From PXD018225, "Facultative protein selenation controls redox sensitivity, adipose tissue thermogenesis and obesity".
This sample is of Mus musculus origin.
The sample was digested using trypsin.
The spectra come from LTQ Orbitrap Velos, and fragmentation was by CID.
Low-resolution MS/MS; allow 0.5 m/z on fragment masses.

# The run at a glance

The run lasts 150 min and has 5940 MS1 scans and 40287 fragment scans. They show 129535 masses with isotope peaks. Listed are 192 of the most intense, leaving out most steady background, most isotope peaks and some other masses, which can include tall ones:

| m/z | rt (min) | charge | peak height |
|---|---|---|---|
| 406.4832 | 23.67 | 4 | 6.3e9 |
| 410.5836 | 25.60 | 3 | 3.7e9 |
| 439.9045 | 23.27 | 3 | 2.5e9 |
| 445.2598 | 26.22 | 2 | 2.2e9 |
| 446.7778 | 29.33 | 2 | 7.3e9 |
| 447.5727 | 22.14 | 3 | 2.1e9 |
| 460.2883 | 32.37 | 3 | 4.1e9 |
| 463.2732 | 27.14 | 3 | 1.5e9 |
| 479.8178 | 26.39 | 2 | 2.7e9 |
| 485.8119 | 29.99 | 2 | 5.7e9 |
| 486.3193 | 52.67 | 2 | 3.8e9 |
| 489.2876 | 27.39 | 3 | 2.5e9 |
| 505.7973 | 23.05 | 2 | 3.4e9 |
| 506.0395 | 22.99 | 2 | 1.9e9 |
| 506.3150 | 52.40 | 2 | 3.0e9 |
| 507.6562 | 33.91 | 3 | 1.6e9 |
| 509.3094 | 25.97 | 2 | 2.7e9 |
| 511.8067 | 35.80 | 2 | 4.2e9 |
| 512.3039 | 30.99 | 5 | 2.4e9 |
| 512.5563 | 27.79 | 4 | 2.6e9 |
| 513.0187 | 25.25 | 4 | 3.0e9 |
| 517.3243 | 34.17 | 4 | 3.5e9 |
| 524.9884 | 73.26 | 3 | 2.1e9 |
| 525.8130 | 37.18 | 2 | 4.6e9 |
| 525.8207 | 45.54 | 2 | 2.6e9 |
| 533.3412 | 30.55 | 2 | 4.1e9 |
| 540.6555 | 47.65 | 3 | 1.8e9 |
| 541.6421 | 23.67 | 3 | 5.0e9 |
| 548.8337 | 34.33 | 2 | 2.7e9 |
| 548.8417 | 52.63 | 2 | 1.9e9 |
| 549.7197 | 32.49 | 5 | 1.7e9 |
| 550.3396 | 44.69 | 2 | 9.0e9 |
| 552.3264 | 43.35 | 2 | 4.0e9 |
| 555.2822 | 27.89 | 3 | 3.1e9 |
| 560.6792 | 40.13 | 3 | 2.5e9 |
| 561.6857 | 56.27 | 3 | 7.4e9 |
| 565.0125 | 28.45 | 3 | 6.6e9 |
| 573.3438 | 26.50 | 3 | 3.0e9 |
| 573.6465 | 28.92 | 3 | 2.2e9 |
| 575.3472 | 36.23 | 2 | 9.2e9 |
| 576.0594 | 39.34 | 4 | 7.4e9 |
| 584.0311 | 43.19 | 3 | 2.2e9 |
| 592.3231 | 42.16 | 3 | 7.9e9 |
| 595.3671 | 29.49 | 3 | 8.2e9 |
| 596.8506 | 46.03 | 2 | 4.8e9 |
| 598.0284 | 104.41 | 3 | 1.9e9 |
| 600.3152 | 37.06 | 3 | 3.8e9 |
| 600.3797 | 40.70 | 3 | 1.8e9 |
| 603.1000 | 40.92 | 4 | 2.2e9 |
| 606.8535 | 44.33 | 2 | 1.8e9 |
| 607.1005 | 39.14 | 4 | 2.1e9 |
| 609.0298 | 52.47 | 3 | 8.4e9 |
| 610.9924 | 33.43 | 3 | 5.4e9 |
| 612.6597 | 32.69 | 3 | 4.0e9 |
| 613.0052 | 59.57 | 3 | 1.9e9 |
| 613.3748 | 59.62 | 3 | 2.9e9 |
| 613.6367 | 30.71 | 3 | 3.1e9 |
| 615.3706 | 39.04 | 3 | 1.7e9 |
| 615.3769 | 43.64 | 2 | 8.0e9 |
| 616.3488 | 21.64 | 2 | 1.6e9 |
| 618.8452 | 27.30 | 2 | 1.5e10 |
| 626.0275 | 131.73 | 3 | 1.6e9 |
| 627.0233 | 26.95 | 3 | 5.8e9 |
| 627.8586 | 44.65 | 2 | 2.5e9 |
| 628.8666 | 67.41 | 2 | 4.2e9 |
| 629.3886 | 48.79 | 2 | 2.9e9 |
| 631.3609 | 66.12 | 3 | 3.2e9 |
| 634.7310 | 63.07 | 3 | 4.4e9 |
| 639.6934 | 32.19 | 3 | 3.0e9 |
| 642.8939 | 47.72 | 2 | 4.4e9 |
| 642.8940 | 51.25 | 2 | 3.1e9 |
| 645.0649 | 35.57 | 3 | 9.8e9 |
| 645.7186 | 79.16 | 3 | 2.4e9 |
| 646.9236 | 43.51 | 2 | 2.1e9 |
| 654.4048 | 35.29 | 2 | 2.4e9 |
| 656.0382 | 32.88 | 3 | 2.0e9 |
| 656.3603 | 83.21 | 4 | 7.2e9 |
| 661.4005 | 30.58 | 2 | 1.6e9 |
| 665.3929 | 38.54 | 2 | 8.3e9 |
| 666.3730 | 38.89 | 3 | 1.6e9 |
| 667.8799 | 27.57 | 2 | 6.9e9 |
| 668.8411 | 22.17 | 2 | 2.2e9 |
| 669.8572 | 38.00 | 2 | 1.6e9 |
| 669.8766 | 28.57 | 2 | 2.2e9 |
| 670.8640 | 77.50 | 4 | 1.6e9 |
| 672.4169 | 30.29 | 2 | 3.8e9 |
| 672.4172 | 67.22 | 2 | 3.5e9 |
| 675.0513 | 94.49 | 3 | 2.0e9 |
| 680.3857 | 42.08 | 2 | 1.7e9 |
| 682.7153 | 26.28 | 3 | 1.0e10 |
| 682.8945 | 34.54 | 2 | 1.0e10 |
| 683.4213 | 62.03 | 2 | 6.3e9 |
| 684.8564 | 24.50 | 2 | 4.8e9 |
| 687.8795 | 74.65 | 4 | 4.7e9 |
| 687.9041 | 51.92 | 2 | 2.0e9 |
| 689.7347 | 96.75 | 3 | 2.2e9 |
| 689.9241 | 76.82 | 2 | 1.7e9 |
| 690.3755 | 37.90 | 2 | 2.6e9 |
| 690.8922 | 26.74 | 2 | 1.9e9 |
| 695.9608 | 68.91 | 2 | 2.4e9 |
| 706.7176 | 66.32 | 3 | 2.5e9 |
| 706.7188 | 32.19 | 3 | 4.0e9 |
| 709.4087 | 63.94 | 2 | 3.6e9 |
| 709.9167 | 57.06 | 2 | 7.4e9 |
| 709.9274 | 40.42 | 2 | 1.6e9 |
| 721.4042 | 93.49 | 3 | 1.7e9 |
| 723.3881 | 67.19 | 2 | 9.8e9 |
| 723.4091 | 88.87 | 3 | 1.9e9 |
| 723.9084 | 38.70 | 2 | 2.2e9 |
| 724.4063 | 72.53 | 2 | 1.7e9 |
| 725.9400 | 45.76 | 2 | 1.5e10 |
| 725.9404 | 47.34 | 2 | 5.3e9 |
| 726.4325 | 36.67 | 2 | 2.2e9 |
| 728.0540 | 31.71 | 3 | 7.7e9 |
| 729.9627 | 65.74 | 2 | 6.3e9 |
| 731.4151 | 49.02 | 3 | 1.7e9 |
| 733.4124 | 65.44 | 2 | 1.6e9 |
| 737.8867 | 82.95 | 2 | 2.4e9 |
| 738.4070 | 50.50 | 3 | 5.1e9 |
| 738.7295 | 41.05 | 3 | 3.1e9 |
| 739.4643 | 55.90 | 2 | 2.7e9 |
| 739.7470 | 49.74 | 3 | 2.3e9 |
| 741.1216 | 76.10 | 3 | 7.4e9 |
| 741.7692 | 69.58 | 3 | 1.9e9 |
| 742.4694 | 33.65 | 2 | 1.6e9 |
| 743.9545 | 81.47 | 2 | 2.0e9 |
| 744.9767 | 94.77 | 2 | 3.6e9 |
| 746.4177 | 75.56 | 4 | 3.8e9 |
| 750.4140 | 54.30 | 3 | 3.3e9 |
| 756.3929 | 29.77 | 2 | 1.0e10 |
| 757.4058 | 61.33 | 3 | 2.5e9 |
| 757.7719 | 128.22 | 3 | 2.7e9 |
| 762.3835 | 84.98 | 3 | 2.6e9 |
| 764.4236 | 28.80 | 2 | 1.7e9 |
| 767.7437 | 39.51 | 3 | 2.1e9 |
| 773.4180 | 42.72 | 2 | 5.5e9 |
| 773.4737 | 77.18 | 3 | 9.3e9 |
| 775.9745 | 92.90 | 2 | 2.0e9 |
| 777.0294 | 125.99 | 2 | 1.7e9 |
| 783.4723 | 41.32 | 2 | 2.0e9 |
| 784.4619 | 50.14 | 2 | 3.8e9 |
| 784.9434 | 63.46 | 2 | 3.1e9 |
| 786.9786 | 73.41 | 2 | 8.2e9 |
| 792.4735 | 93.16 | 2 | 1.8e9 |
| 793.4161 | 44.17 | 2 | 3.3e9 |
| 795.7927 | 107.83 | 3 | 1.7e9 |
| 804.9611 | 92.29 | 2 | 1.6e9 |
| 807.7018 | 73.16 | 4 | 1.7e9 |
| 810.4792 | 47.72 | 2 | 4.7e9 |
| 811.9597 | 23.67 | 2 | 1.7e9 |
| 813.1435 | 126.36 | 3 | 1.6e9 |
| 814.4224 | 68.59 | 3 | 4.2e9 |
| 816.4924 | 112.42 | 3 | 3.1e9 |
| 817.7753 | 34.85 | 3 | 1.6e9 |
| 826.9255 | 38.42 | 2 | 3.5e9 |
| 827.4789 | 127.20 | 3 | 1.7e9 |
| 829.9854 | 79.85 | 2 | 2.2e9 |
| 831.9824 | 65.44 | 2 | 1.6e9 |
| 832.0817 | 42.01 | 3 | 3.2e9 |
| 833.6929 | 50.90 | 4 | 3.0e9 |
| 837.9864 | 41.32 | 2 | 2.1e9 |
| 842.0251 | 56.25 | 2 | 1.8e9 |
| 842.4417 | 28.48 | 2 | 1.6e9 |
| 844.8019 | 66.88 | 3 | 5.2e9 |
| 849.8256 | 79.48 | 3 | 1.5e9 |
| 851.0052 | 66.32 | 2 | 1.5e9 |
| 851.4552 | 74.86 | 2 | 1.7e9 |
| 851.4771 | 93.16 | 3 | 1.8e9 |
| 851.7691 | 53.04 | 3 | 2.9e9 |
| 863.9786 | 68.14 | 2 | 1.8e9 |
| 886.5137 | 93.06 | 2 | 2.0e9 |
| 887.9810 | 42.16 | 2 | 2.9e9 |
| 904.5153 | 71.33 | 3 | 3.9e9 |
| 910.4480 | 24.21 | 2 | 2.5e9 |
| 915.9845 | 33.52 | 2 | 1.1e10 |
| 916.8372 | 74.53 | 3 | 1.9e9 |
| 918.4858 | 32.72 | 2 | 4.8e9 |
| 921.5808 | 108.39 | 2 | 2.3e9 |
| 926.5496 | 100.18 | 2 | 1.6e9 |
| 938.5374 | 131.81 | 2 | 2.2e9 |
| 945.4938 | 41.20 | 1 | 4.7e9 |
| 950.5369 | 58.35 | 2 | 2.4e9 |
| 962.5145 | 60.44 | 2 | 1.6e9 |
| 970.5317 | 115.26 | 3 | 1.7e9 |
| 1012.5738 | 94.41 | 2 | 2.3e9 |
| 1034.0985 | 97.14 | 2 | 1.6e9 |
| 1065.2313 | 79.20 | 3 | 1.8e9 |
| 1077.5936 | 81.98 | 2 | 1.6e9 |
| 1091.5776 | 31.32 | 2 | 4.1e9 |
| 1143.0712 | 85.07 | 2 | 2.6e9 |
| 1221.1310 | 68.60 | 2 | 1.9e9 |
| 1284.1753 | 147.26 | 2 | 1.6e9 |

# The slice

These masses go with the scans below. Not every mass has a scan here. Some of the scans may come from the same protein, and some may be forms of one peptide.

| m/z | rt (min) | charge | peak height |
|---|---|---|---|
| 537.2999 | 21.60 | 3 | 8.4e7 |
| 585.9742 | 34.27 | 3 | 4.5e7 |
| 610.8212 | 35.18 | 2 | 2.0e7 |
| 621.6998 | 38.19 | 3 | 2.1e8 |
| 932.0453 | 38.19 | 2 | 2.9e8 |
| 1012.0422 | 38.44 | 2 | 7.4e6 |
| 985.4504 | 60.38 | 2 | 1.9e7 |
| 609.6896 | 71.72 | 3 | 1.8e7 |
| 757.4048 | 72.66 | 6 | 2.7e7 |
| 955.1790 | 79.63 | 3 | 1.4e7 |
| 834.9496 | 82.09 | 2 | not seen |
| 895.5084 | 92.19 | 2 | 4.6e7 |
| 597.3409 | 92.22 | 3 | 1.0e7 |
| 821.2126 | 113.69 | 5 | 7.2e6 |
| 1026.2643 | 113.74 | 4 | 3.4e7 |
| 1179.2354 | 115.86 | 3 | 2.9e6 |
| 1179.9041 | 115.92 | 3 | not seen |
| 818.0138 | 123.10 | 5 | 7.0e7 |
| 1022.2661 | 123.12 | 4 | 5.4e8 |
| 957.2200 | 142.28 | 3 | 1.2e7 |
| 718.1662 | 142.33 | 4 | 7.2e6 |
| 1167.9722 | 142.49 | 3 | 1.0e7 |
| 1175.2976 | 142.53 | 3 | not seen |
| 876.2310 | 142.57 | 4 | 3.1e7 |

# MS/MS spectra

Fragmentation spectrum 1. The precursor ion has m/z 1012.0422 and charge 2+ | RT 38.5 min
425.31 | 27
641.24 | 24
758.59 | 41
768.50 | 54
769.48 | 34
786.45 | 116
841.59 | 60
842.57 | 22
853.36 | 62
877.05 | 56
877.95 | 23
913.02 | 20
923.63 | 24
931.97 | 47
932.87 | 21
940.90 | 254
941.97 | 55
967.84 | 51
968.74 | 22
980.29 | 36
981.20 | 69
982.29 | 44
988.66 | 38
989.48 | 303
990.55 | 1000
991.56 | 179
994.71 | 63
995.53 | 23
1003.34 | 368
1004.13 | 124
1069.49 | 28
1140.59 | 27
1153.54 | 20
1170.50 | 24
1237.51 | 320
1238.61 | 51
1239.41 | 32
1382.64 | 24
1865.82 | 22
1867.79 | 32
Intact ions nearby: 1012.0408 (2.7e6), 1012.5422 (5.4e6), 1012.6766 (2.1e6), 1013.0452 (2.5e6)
Candidate peptides:
  [TMT6plex]-AQPC[Nethylmaleimide]EVSTYAK[TMT6plex]SR	medium
Annotated peaks: parent-H2O^2 (1003.34), b7 (1069.49), y8 (1140.59), b8-NH3 (1153.54), b8 (1170.50)

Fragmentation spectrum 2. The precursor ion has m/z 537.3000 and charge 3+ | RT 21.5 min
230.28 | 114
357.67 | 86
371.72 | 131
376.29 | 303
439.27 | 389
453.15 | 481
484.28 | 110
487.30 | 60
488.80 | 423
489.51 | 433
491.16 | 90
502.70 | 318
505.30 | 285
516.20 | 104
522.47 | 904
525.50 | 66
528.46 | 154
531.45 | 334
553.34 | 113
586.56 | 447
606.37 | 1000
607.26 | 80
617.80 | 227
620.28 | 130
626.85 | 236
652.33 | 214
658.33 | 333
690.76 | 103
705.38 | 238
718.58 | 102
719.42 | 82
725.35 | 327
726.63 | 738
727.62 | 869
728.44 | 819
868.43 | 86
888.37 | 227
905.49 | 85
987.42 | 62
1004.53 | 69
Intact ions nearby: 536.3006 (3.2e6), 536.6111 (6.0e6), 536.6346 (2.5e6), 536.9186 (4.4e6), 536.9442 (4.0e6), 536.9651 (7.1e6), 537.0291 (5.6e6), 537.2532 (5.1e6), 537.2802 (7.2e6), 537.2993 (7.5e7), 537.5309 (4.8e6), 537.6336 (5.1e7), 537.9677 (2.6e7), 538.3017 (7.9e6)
Candidate peptides:
  [TMT6plex]-RC[Nethylmaleimide]QYVTEK[TMT6plex]	high
Annotated peaks: b3^2 (371.72), y1 (376.29), b4^2 (453.15), y2-H2O (487.30), b5^2 (502.70), y2 (505.30), parent-H2O^3 (531.45), b6^2 (553.34), y3 (606.37), y3+i (607.26), b7^2 (617.80), y4 (705.38), b3-NH3 (725.35), y5 (868.43), b4 (905.49), b5-NH3 (987.42), b5 (1004.53)

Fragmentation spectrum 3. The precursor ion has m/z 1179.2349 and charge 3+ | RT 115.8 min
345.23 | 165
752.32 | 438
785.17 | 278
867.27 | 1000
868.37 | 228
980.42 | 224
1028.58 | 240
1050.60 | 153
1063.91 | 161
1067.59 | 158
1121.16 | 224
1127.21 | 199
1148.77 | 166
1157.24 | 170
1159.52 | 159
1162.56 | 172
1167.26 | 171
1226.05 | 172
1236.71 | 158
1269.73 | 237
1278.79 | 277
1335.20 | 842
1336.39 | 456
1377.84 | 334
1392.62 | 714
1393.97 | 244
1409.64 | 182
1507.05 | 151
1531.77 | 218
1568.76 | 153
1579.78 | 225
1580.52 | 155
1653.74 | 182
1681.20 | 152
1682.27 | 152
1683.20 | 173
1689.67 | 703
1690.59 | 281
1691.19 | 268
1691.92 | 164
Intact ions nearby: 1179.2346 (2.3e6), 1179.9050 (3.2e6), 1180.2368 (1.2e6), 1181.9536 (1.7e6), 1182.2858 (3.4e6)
Candidate peptides:
  [TMT6plex]-DEYDDLSDLNAVQMESVREWEMQFK[TMT6plex]	high
Annotated peaks: b1 (345.23), b4 (752.32), y10^2 (785.17), b5 (867.27), b5+i (868.37), b6 (980.42), y14^2 (1028.58), y15^2 (1063.91), b7 (1067.59), y16^2 (1121.16), y18-H2O^2 (1226.05), y19-H2O^2 (1269.73), y19^2 (1278.79), y20^2 (1335.20), b21^2 (1377.84), y21^2 (1392.62), b10 (1409.64), b23^2 (1507.05), y23^2 (1531.77), y10 (1568.76), b12 (1579.78), b24^2 (1580.52)

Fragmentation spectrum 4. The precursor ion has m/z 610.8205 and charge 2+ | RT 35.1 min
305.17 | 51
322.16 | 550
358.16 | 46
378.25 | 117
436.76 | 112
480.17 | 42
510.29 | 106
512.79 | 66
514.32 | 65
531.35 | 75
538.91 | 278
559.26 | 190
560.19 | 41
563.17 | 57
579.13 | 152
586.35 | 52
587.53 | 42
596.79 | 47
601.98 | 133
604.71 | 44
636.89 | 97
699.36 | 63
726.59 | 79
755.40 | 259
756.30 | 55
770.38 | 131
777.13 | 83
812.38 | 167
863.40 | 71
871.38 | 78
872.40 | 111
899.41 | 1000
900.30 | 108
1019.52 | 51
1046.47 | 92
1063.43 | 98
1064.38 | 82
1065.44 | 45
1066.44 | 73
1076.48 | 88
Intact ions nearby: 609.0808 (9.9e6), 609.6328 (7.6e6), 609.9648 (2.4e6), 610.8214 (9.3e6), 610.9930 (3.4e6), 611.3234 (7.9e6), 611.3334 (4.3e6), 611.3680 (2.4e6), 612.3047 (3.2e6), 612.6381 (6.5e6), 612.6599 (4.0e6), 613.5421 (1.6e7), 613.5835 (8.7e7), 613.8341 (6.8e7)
Candidate peptides:
  [TMT6plex]-QC[Nethylmaleimide]LAEFR	high
Annotated peaks: y2-NH3 (305.17), y2 (322.16), b1 (358.16), b2 (586.35), parent-H2O^2 (601.98), b3 (699.36), b4 (770.38), y6 (863.40), a5 (871.38), b5 (899.41), b5+i (900.30), b6 (1046.47)

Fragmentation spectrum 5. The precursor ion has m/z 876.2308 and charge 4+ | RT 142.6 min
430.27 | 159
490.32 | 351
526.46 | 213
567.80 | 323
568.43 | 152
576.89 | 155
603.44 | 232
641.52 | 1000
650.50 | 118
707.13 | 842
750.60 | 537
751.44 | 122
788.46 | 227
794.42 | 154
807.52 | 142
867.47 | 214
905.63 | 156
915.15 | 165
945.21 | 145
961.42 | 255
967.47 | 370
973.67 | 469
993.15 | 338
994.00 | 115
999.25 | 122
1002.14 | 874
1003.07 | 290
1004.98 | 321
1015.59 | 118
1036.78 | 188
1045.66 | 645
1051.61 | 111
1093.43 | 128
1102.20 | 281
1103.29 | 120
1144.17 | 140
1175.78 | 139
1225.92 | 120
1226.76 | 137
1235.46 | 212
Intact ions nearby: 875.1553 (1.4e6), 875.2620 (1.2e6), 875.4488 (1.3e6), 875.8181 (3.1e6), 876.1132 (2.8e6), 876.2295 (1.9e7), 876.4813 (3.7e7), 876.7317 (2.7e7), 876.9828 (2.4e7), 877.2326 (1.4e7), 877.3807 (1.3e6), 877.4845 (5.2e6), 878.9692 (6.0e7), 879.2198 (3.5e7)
Candidate peptides:
  [TMT6plex]-TVPPAVTGVTFLSGGQSEEEASINLNAINK[TMT6plex]	fairly high
Annotated peaks: b2 (430.27), y2 (490.32), b9^2 (526.46), y3 (603.44), b11^2 (650.50), b12^2 (707.13), b13^2 (750.60), y5 (788.46), b6 (794.42), b15^2 (807.52), b17^2 (915.15), y15^2 (945.21), y16^2 (973.67), y17-H2O^2 (993.15), y17^2 (1002.14), y7 (1015.59), y18^2 (1045.66), b9 (1051.61), y19^2 (1102.20), b21^2 (1144.17), y20^2 (1175.78)

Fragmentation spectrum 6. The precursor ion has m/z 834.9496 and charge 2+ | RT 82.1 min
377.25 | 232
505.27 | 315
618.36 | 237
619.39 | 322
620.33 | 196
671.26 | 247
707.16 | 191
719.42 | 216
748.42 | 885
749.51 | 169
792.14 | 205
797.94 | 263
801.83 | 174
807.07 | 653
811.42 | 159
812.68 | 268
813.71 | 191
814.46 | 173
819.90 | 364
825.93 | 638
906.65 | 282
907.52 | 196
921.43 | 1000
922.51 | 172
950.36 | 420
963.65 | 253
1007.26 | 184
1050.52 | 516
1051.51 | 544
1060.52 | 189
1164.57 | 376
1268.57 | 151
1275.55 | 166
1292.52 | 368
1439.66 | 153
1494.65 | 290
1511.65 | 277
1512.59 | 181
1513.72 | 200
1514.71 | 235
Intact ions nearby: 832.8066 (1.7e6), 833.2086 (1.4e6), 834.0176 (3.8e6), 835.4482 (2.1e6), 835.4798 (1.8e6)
Candidate peptides:
  [TMT6plex]-FQLTSDEMSLLR	high
Annotated peaks: b1 (377.25), b2 (505.27), b3 (618.36), y5 (619.39), b4 (719.42), y6 (748.42), y6+i (749.51), parent-H2O^2 (825.93), b6 (921.43), b6+i (922.51), y8 (950.36), b7 (1050.52), y9 (1051.51), y10 (1164.57), b9 (1268.57), y11-NH3 (1275.55), y11 (1292.52), b11 (1494.65)

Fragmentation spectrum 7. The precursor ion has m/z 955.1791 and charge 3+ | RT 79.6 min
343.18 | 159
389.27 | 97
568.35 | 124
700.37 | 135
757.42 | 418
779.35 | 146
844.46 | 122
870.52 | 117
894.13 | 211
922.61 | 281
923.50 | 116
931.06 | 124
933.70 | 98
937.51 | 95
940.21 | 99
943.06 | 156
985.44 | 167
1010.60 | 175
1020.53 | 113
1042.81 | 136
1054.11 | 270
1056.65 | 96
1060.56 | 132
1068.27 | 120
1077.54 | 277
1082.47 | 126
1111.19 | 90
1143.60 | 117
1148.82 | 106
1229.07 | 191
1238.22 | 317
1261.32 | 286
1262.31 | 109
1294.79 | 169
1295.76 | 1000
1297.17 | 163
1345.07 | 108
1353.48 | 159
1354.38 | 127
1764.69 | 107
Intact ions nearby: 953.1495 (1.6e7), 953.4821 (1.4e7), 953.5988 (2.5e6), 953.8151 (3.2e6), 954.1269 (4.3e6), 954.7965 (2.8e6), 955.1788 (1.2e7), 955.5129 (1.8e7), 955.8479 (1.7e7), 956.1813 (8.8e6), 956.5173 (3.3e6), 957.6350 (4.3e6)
Candidate peptides:
  [TMT6plex]-IPGAGPGPGSGPGPTYQSADLGPTLLTR	fairly high
Annotated peaks: b1 (343.18), y3 (389.27), b4 (568.35), y6 (700.37), y7 (757.42), b7 (779.35), y8 (870.52), y17^2 (894.13), y18^2 (922.61), b19-H2O^2 (931.06), b19^2 (940.21), y9 (985.44), b10 (1020.53), y21^2 (1042.81), b21^2 (1054.11), y10 (1056.65), b11 (1077.54), b22^2 (1082.47), y23-H2O^2 (1111.19), y11 (1143.60), y24^2 (1148.82), b25-H2O^2 (1229.07), b25^2 (1238.22), y27^2 (1261.32), b26^2 (1294.79), b27^2 (1345.07)

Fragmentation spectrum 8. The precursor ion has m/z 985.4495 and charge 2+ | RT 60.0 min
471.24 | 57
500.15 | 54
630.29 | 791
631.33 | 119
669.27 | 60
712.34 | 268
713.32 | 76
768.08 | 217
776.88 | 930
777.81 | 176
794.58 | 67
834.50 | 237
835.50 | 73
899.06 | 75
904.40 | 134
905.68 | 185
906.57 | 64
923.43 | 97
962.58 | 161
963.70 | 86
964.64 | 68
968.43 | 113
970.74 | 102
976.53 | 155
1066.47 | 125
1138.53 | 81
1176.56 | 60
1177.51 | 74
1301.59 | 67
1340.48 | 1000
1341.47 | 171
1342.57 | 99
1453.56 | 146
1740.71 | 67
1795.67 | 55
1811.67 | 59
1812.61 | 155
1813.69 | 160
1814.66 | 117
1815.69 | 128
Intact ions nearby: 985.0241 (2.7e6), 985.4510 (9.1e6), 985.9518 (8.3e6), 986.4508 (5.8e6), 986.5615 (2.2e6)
Candidate peptides:
  [Acetyl]-MEDEK[TMT6plex]SFSDIC[Nethylmaleimide]GGR	high
Annotated peaks: y4-NH3 (500.15), y5 (630.29), y5+i (631.33), y10^2 (712.34), y11-H2O^2 (768.08), y11^2 (776.88), y12^2 (834.50), y13^2 (899.06), b5 (904.40), parent-H2O^2 (976.53), y9 (1066.47), b7 (1138.53), b9 (1340.48), b9+i (1341.47), b10 (1453.56), b13 (1795.67)

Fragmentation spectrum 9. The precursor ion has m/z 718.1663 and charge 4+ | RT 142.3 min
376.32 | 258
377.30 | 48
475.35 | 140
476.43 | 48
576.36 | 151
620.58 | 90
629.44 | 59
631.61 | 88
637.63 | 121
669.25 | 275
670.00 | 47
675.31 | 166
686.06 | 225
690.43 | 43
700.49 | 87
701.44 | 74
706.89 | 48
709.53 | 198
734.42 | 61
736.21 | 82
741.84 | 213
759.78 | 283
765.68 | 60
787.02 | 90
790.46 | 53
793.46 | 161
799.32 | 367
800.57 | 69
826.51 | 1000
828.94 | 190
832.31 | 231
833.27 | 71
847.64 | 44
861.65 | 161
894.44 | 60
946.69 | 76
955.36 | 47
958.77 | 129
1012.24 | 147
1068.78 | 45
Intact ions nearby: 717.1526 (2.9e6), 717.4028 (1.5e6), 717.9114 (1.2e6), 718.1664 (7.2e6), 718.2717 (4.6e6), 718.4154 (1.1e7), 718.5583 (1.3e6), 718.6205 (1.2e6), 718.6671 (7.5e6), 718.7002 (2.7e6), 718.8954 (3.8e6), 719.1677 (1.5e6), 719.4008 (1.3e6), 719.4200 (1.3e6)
Candidate peptides:
  [TMT6plex]-YLSAPDHLLMPQLNSLLSATVK[TMT6plex]	high
Annotated peaks: y1 (376.32), y1+i (377.30), y2 (475.35), y2+i (476.43), y3 (576.36), b9^2 (620.58), y4-H2O (629.44), b10^2 (686.06), y18^3 (736.21), y19^3 (759.78), y21^3 (826.51), y6 (847.64), b15-H2O^2 (946.69), b16^2 (1012.24), b17^2 (1068.78)

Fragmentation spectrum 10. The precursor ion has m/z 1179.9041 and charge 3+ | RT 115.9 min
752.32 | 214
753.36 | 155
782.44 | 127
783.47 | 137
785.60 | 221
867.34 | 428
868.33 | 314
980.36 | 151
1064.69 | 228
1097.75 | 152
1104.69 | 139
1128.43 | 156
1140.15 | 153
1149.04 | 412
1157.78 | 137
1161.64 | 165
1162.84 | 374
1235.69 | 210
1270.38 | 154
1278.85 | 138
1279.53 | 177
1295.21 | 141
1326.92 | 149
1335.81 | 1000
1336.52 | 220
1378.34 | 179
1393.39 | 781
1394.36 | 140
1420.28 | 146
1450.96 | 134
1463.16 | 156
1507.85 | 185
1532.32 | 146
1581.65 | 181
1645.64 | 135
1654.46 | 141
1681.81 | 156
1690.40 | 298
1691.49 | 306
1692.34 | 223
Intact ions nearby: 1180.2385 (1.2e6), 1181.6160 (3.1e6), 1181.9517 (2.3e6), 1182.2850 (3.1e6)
Candidate peptides:
  [TMT6plex]-DEYDDLSDLNAVQ[Deamidated]MESVREWEMQFK[TMT6plex] as its M+1 isotope	very low
  [TMT6plex]-DEYDDLSDLN[Deamidated]AVQMESVREWEMQFK[TMT6plex] as its M+1 isotope	very low
  [TMT6plex]-DEYDDLSDLNAVQMESVREWEMQ[Deamidated]FK[TMT6plex] as its M+1 isotope	very low
  [TMT6plex]-DEYDDLSDLNAVQMESVREWEMQFK[TMT6plex] as its M+2 isotope	very low
Annotated peaks for the first candidate: b4 (752.32), y4 (782.44), b5 (867.34), b6 (980.36), y15^2 (1064.69), y6 (1097.75), y18^2 (1235.69), y19^2 (1279.53), y20^2 (1335.81), b21^2 (1378.34), y21^2 (1393.39), y22^2 (1450.96), b23^2 (1507.85), y23^2 (1532.32), b24^2 (1581.65)

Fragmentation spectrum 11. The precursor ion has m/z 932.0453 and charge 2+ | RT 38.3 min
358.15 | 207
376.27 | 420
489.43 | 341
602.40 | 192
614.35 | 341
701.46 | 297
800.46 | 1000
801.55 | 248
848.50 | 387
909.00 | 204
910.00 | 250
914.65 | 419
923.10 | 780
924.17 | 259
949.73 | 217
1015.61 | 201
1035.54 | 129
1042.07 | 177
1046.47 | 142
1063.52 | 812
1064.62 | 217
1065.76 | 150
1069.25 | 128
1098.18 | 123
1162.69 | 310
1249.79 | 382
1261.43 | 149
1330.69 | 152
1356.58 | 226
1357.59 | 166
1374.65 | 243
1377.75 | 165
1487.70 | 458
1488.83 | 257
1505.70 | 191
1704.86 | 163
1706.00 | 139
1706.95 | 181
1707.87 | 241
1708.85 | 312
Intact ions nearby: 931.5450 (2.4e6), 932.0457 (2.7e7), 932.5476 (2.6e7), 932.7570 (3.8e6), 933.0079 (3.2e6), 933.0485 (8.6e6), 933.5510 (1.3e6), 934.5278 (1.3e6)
Candidate peptides:
  [TMT6plex]-QQQSFTNPTLIK[TMT6plex]	high
Annotated peaks: b1 (358.15), y1 (376.27), y2 (489.43), y3 (602.40), b3 (614.35), b4 (701.46), y5 (800.46), y5+i (801.55), b5 (848.50), y6 (914.65), parent-H2O^2 (923.10), b6 (949.73), y7 (1015.61), a7 (1035.54), b7-NH3 (1046.47), b7 (1063.52), b7+i (1064.62), y8 (1162.69), y9 (1249.79), b9 (1261.43), b10-H2O (1356.58), b10-H2O+i (1357.59), b10 (1374.65), y10 (1377.75), b11 (1487.70), b11+i (1488.83), y11 (1505.70)

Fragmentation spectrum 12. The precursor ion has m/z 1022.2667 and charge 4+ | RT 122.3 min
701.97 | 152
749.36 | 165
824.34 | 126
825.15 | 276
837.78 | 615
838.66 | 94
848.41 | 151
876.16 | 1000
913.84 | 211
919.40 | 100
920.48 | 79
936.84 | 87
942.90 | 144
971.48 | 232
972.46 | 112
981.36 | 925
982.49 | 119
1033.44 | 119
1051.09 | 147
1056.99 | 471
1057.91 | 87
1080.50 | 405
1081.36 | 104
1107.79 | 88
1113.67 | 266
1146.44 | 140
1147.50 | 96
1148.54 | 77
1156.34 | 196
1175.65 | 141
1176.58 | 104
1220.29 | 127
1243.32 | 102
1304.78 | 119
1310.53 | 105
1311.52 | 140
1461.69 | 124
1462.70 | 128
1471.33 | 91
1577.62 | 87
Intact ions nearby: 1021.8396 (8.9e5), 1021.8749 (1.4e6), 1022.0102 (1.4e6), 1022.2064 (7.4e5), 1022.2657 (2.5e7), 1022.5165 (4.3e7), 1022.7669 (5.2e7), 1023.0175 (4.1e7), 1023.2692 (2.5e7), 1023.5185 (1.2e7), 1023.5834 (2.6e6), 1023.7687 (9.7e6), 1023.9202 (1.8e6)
Candidate peptides:
  [TMT6plex]-GLATFC[Nethylmaleimide]LDK[TMT6plex]DALRDEYDDLSDLNAVQMESVR	fairly high
Annotated peaks: y6 (749.36), b10^2 (824.34), y7 (848.41), b18^3 (876.16), y8 (919.40), y9 (1033.44), b23^3 (1056.99), b24^3 (1080.50), y10 (1146.44), y10+i (1147.50), b8 or y20-H2O^2 (1175.65), y21^2 (1220.29), y13 (1461.69)

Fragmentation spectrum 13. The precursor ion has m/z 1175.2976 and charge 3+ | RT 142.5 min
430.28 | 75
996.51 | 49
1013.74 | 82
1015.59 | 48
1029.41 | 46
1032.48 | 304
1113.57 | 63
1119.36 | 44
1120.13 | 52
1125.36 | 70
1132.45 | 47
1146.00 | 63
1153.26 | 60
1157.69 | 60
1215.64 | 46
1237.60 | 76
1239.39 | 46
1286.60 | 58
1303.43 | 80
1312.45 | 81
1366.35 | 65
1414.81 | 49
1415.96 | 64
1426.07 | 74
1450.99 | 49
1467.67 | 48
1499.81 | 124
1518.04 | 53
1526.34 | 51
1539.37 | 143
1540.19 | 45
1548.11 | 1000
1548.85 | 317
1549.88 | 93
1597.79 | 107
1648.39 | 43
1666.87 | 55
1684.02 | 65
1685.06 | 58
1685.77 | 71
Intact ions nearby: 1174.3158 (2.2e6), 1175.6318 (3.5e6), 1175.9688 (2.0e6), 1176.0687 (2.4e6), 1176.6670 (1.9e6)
Candidate peptides:
  [TMT6plex]-TVPPAVTGVTFLSGGQSEEEASINLNAINK[TMT6plex] + a sodium ion in place of a proton (+21.982 Da) (site open)	low
Annotated peaks: b2 (430.28), y7 (1015.59), b21-H2O^2 (1146.00), y9 (1215.64), b24-H2O^2 (1303.43), b24^2 (1312.45), y11 (1415.96), y26^2 (1450.99), b13 (1499.81), b28^2 (1518.04), y28^2 (1548.11), y12-H2O (1548.85), y12-H2O+i (1549.88), y29^2 (1597.79)

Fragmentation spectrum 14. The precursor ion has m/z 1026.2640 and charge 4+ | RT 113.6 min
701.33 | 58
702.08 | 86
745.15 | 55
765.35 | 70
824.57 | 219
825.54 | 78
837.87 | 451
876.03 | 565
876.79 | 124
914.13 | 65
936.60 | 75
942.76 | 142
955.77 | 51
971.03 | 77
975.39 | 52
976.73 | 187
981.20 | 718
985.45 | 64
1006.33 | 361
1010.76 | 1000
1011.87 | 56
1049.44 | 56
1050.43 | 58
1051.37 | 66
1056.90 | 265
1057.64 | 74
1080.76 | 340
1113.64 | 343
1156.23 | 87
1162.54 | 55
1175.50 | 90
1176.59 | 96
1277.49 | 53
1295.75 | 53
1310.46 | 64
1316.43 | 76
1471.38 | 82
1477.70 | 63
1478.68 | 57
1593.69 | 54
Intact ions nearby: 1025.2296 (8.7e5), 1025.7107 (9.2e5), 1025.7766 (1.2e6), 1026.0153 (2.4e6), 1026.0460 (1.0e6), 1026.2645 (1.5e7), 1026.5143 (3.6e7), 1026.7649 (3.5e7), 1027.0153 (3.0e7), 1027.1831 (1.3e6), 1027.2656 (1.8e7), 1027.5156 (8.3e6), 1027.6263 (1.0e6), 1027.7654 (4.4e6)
Against scan 12, the neutral mass is about 15.99 Da heavier. Shared peaks include that scan's b10^2, b18^3 and b23^3. Moved by the same mass: scan 12's y6 to 765.35, y10 to 1162.54, y13 to 1477.70.
Candidate peptides:
  [TMT6plex]-GLATFC[Nethylmaleimide]LDK[TMT6plex]DALRDEYDDLSDLNAVQM[Oxidation]ESVR	fairly high
Annotated peaks: b5-H2O (701.33), y6 (765.35), b10^2 (824.57), b17^3 (837.87), b18^3 (876.03), b20^3 (942.76), y23^3 (976.73), b21^3 (981.20), b23^3 (1056.90), b25^3 (1113.64), b26^3 (1156.23), y10 (1162.54), b8 (1175.50), y11 (1277.49), y13 (1477.70), y13+i (1478.68)

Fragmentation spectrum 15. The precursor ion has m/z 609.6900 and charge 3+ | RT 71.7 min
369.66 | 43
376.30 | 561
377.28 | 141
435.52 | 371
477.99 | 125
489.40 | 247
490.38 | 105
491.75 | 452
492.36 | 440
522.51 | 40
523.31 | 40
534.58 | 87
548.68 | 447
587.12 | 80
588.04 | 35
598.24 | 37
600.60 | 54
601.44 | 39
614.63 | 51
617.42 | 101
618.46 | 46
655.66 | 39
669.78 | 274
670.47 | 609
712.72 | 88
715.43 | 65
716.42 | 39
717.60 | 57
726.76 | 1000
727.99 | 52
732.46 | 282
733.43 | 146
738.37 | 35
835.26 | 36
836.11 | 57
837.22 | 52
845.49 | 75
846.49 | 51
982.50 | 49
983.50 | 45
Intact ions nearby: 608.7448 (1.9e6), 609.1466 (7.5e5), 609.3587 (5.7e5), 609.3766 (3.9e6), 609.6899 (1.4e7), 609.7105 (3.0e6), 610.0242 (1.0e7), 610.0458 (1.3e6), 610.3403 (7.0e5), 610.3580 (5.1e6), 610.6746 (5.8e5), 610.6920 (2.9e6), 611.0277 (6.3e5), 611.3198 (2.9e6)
Candidate peptides:
  [TMT6plex]-EHLEMLIDQLK[TMT6plex]	high
Annotated peaks: y1 (376.30), y1+i (377.28), b5^2 (435.52), y2 (489.40), y2+i (490.38), b6^2 (491.75), b7^2 (548.68), y3 (617.42), y3+i (618.46), b9^2 (669.78), y4-NH3 (715.43), y4-NH3+i (716.42), b10^2 (726.76), y4 (732.46), y4+i (733.43), b4 (738.37), y5 (845.49), y5+i (846.49), b6 (982.50)

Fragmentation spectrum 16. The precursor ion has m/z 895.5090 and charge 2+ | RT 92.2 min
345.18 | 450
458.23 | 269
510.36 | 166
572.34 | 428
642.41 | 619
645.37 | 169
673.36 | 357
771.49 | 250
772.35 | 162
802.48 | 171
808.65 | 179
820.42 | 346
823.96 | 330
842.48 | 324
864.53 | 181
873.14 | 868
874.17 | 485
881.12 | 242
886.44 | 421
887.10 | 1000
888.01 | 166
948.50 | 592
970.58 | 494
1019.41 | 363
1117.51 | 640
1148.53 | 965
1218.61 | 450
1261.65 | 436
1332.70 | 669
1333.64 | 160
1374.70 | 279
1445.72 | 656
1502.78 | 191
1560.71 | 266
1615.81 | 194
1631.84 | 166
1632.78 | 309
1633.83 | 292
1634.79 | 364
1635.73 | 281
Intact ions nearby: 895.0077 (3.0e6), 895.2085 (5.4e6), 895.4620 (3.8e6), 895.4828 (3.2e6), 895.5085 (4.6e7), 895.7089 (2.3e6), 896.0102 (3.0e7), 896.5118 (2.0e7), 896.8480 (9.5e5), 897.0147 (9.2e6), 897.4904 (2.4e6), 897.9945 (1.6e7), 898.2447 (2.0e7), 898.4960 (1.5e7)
Candidate peptides:
  [TMT6plex]-DINTFQAEILQLR	high
Annotated peaks: b1 (345.18), b2 (458.23), b3 (572.34), y5 (642.41), a4 (645.37), b4 (673.36), y6 (771.49), y6+i (772.35), b5-H2O (802.48), b5 (820.42), y7 (842.48), parent-H2O^2 (886.44), b6 (948.50), y8 (970.58), b7 (1019.41), y9 (1117.51), b8 (1148.53), y10 (1218.61), b9 (1261.65), y11 (1332.70), y11+i (1333.64), b10 (1374.70), y12 (1445.72), b11 (1502.78), b12 (1615.81)

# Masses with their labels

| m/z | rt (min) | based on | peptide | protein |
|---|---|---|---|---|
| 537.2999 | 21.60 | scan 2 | [TMT6plex]-RC[Nethylmaleimide]QYVTEK[TMT6plex] | Aldoa (or a close relative) |
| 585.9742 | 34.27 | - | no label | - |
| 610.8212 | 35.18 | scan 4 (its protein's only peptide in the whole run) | [TMT6plex]-QC[Nethylmaleimide]LAEFR | Ebna1bp2 (rests on one peptide) |
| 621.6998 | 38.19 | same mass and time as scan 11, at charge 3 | [TMT6plex]-QQQSFTNPTLIK[TMT6plex] | Pex13 |
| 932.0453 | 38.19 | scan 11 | [TMT6plex]-QQQSFTNPTLIK[TMT6plex] | Pex13 |
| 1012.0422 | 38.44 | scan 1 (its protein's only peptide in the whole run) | [TMT6plex]-AQPC[Nethylmaleimide]EVSTYAK[TMT6plex]SR (uncertain) | Dgka, if the peptide is right (rests on one peptide) |
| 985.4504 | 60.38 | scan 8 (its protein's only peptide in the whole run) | [Acetyl]-MEDEK[TMT6plex]SFSDIC[Nethylmaleimide]GGR | Pigh (rests on one peptide) |
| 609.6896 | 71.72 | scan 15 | [TMT6plex]-EHLEMLIDQLK[TMT6plex] | Gcc2 |
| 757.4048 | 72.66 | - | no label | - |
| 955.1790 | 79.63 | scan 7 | [TMT6plex]-IPGAGPGPGSGPGPTYQSADLGPTLLTR | Pex13 |
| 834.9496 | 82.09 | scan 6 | [TMT6plex]-FQLTSDEMSLLR | Cog6 |
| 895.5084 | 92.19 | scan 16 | [TMT6plex]-DINTFQAEILQLR | Gcc2 |
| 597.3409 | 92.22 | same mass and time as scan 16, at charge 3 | [TMT6plex]-DINTFQAEILQLR | Gcc2 |
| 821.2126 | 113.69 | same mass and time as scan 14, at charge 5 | [TMT6plex]-GLATFC[Nethylmaleimide]LDK[TMT6plex]DALRDEYDDLSDLNAVQM[Oxidation]ESVR | Pgrmc2 |
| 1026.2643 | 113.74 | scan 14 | [TMT6plex]-GLATFC[Nethylmaleimide]LDK[TMT6plex]DALRDEYDDLSDLNAVQM[Oxidation]ESVR | Pgrmc2 |
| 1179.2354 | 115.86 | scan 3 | [TMT6plex]-DEYDDLSDLNAVQMESVREWEMQFK[TMT6plex] | Pgrmc2 |
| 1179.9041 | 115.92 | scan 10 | [TMT6plex]-DEYDDLSDLNAVQ[Deamidated]MESVREWEMQFK[TMT6plex] as its M+1 isotope (only a guess) | Pgrmc2, if the peptide is right |
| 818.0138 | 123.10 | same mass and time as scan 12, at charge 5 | [TMT6plex]-GLATFC[Nethylmaleimide]LDK[TMT6plex]DALRDEYDDLSDLNAVQMESVR | Pgrmc2 |
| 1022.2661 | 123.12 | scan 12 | [TMT6plex]-GLATFC[Nethylmaleimide]LDK[TMT6plex]DALRDEYDDLSDLNAVQMESVR | Pgrmc2 |
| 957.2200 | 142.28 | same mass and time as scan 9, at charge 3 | [TMT6plex]-YLSAPDHLLMPQLNSLLSATVK[TMT6plex] | Cog6 |
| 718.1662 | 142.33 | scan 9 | [TMT6plex]-YLSAPDHLLMPQLNSLLSATVK[TMT6plex] | Cog6 |
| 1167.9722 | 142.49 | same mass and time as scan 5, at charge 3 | [TMT6plex]-TVPPAVTGVTFLSGGQSEEEASINLNAINK[TMT6plex] | Aldoa |
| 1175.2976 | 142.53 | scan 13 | [TMT6plex]-TVPPAVTGVTFLSGGQSEEEASINLNAINK[TMT6plex] with a sodium ion in place of a proton (+21.982 Da); the site is not settled (only a guess) | Aldoa, if the peptide is right |
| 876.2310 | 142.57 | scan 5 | [TMT6plex]-TVPPAVTGVTFLSGGQSEEEASINLNAINK[TMT6plex] | Aldoa |

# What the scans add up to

- Scans 2 and 5: 2 peptides of Fructose-bisphosphate aldolase A (Aldoa, P05064). These scans cover residues 201-208 and 260-289 of its 364 residues. 1 of the peptides could also come from a close relative. Scan 13 may belong here too.
- Scans 3, 12 and 14: 2 peptides of Membrane-associated progesterone receptor component 2 (Pgrmc2, Q80UU9). These scans cover residues 148-185 of its 217 residues. Scan 10 may belong here too.
- Scans 6 and 9: 2 peptides of Conserved oligomeric Golgi complex subunit 6 (Cog6, Q8R3I3). These scans cover residues 160-171 and 588-609 of its 657 residues.
- Scans 7 and 11: 2 peptides of Peroxisomal membrane protein PEX13 (Pex13, Q9D0K1). These scans cover residues 17-44 and 353-364 of its 405 residues.
- Scans 15 and 16: 2 peptides of GRIP and coiled-coil domain-containing protein 2 (Gcc2, Q8CHG3). These scans cover residues 232-244 and 1344-1354 of its 1680 residues.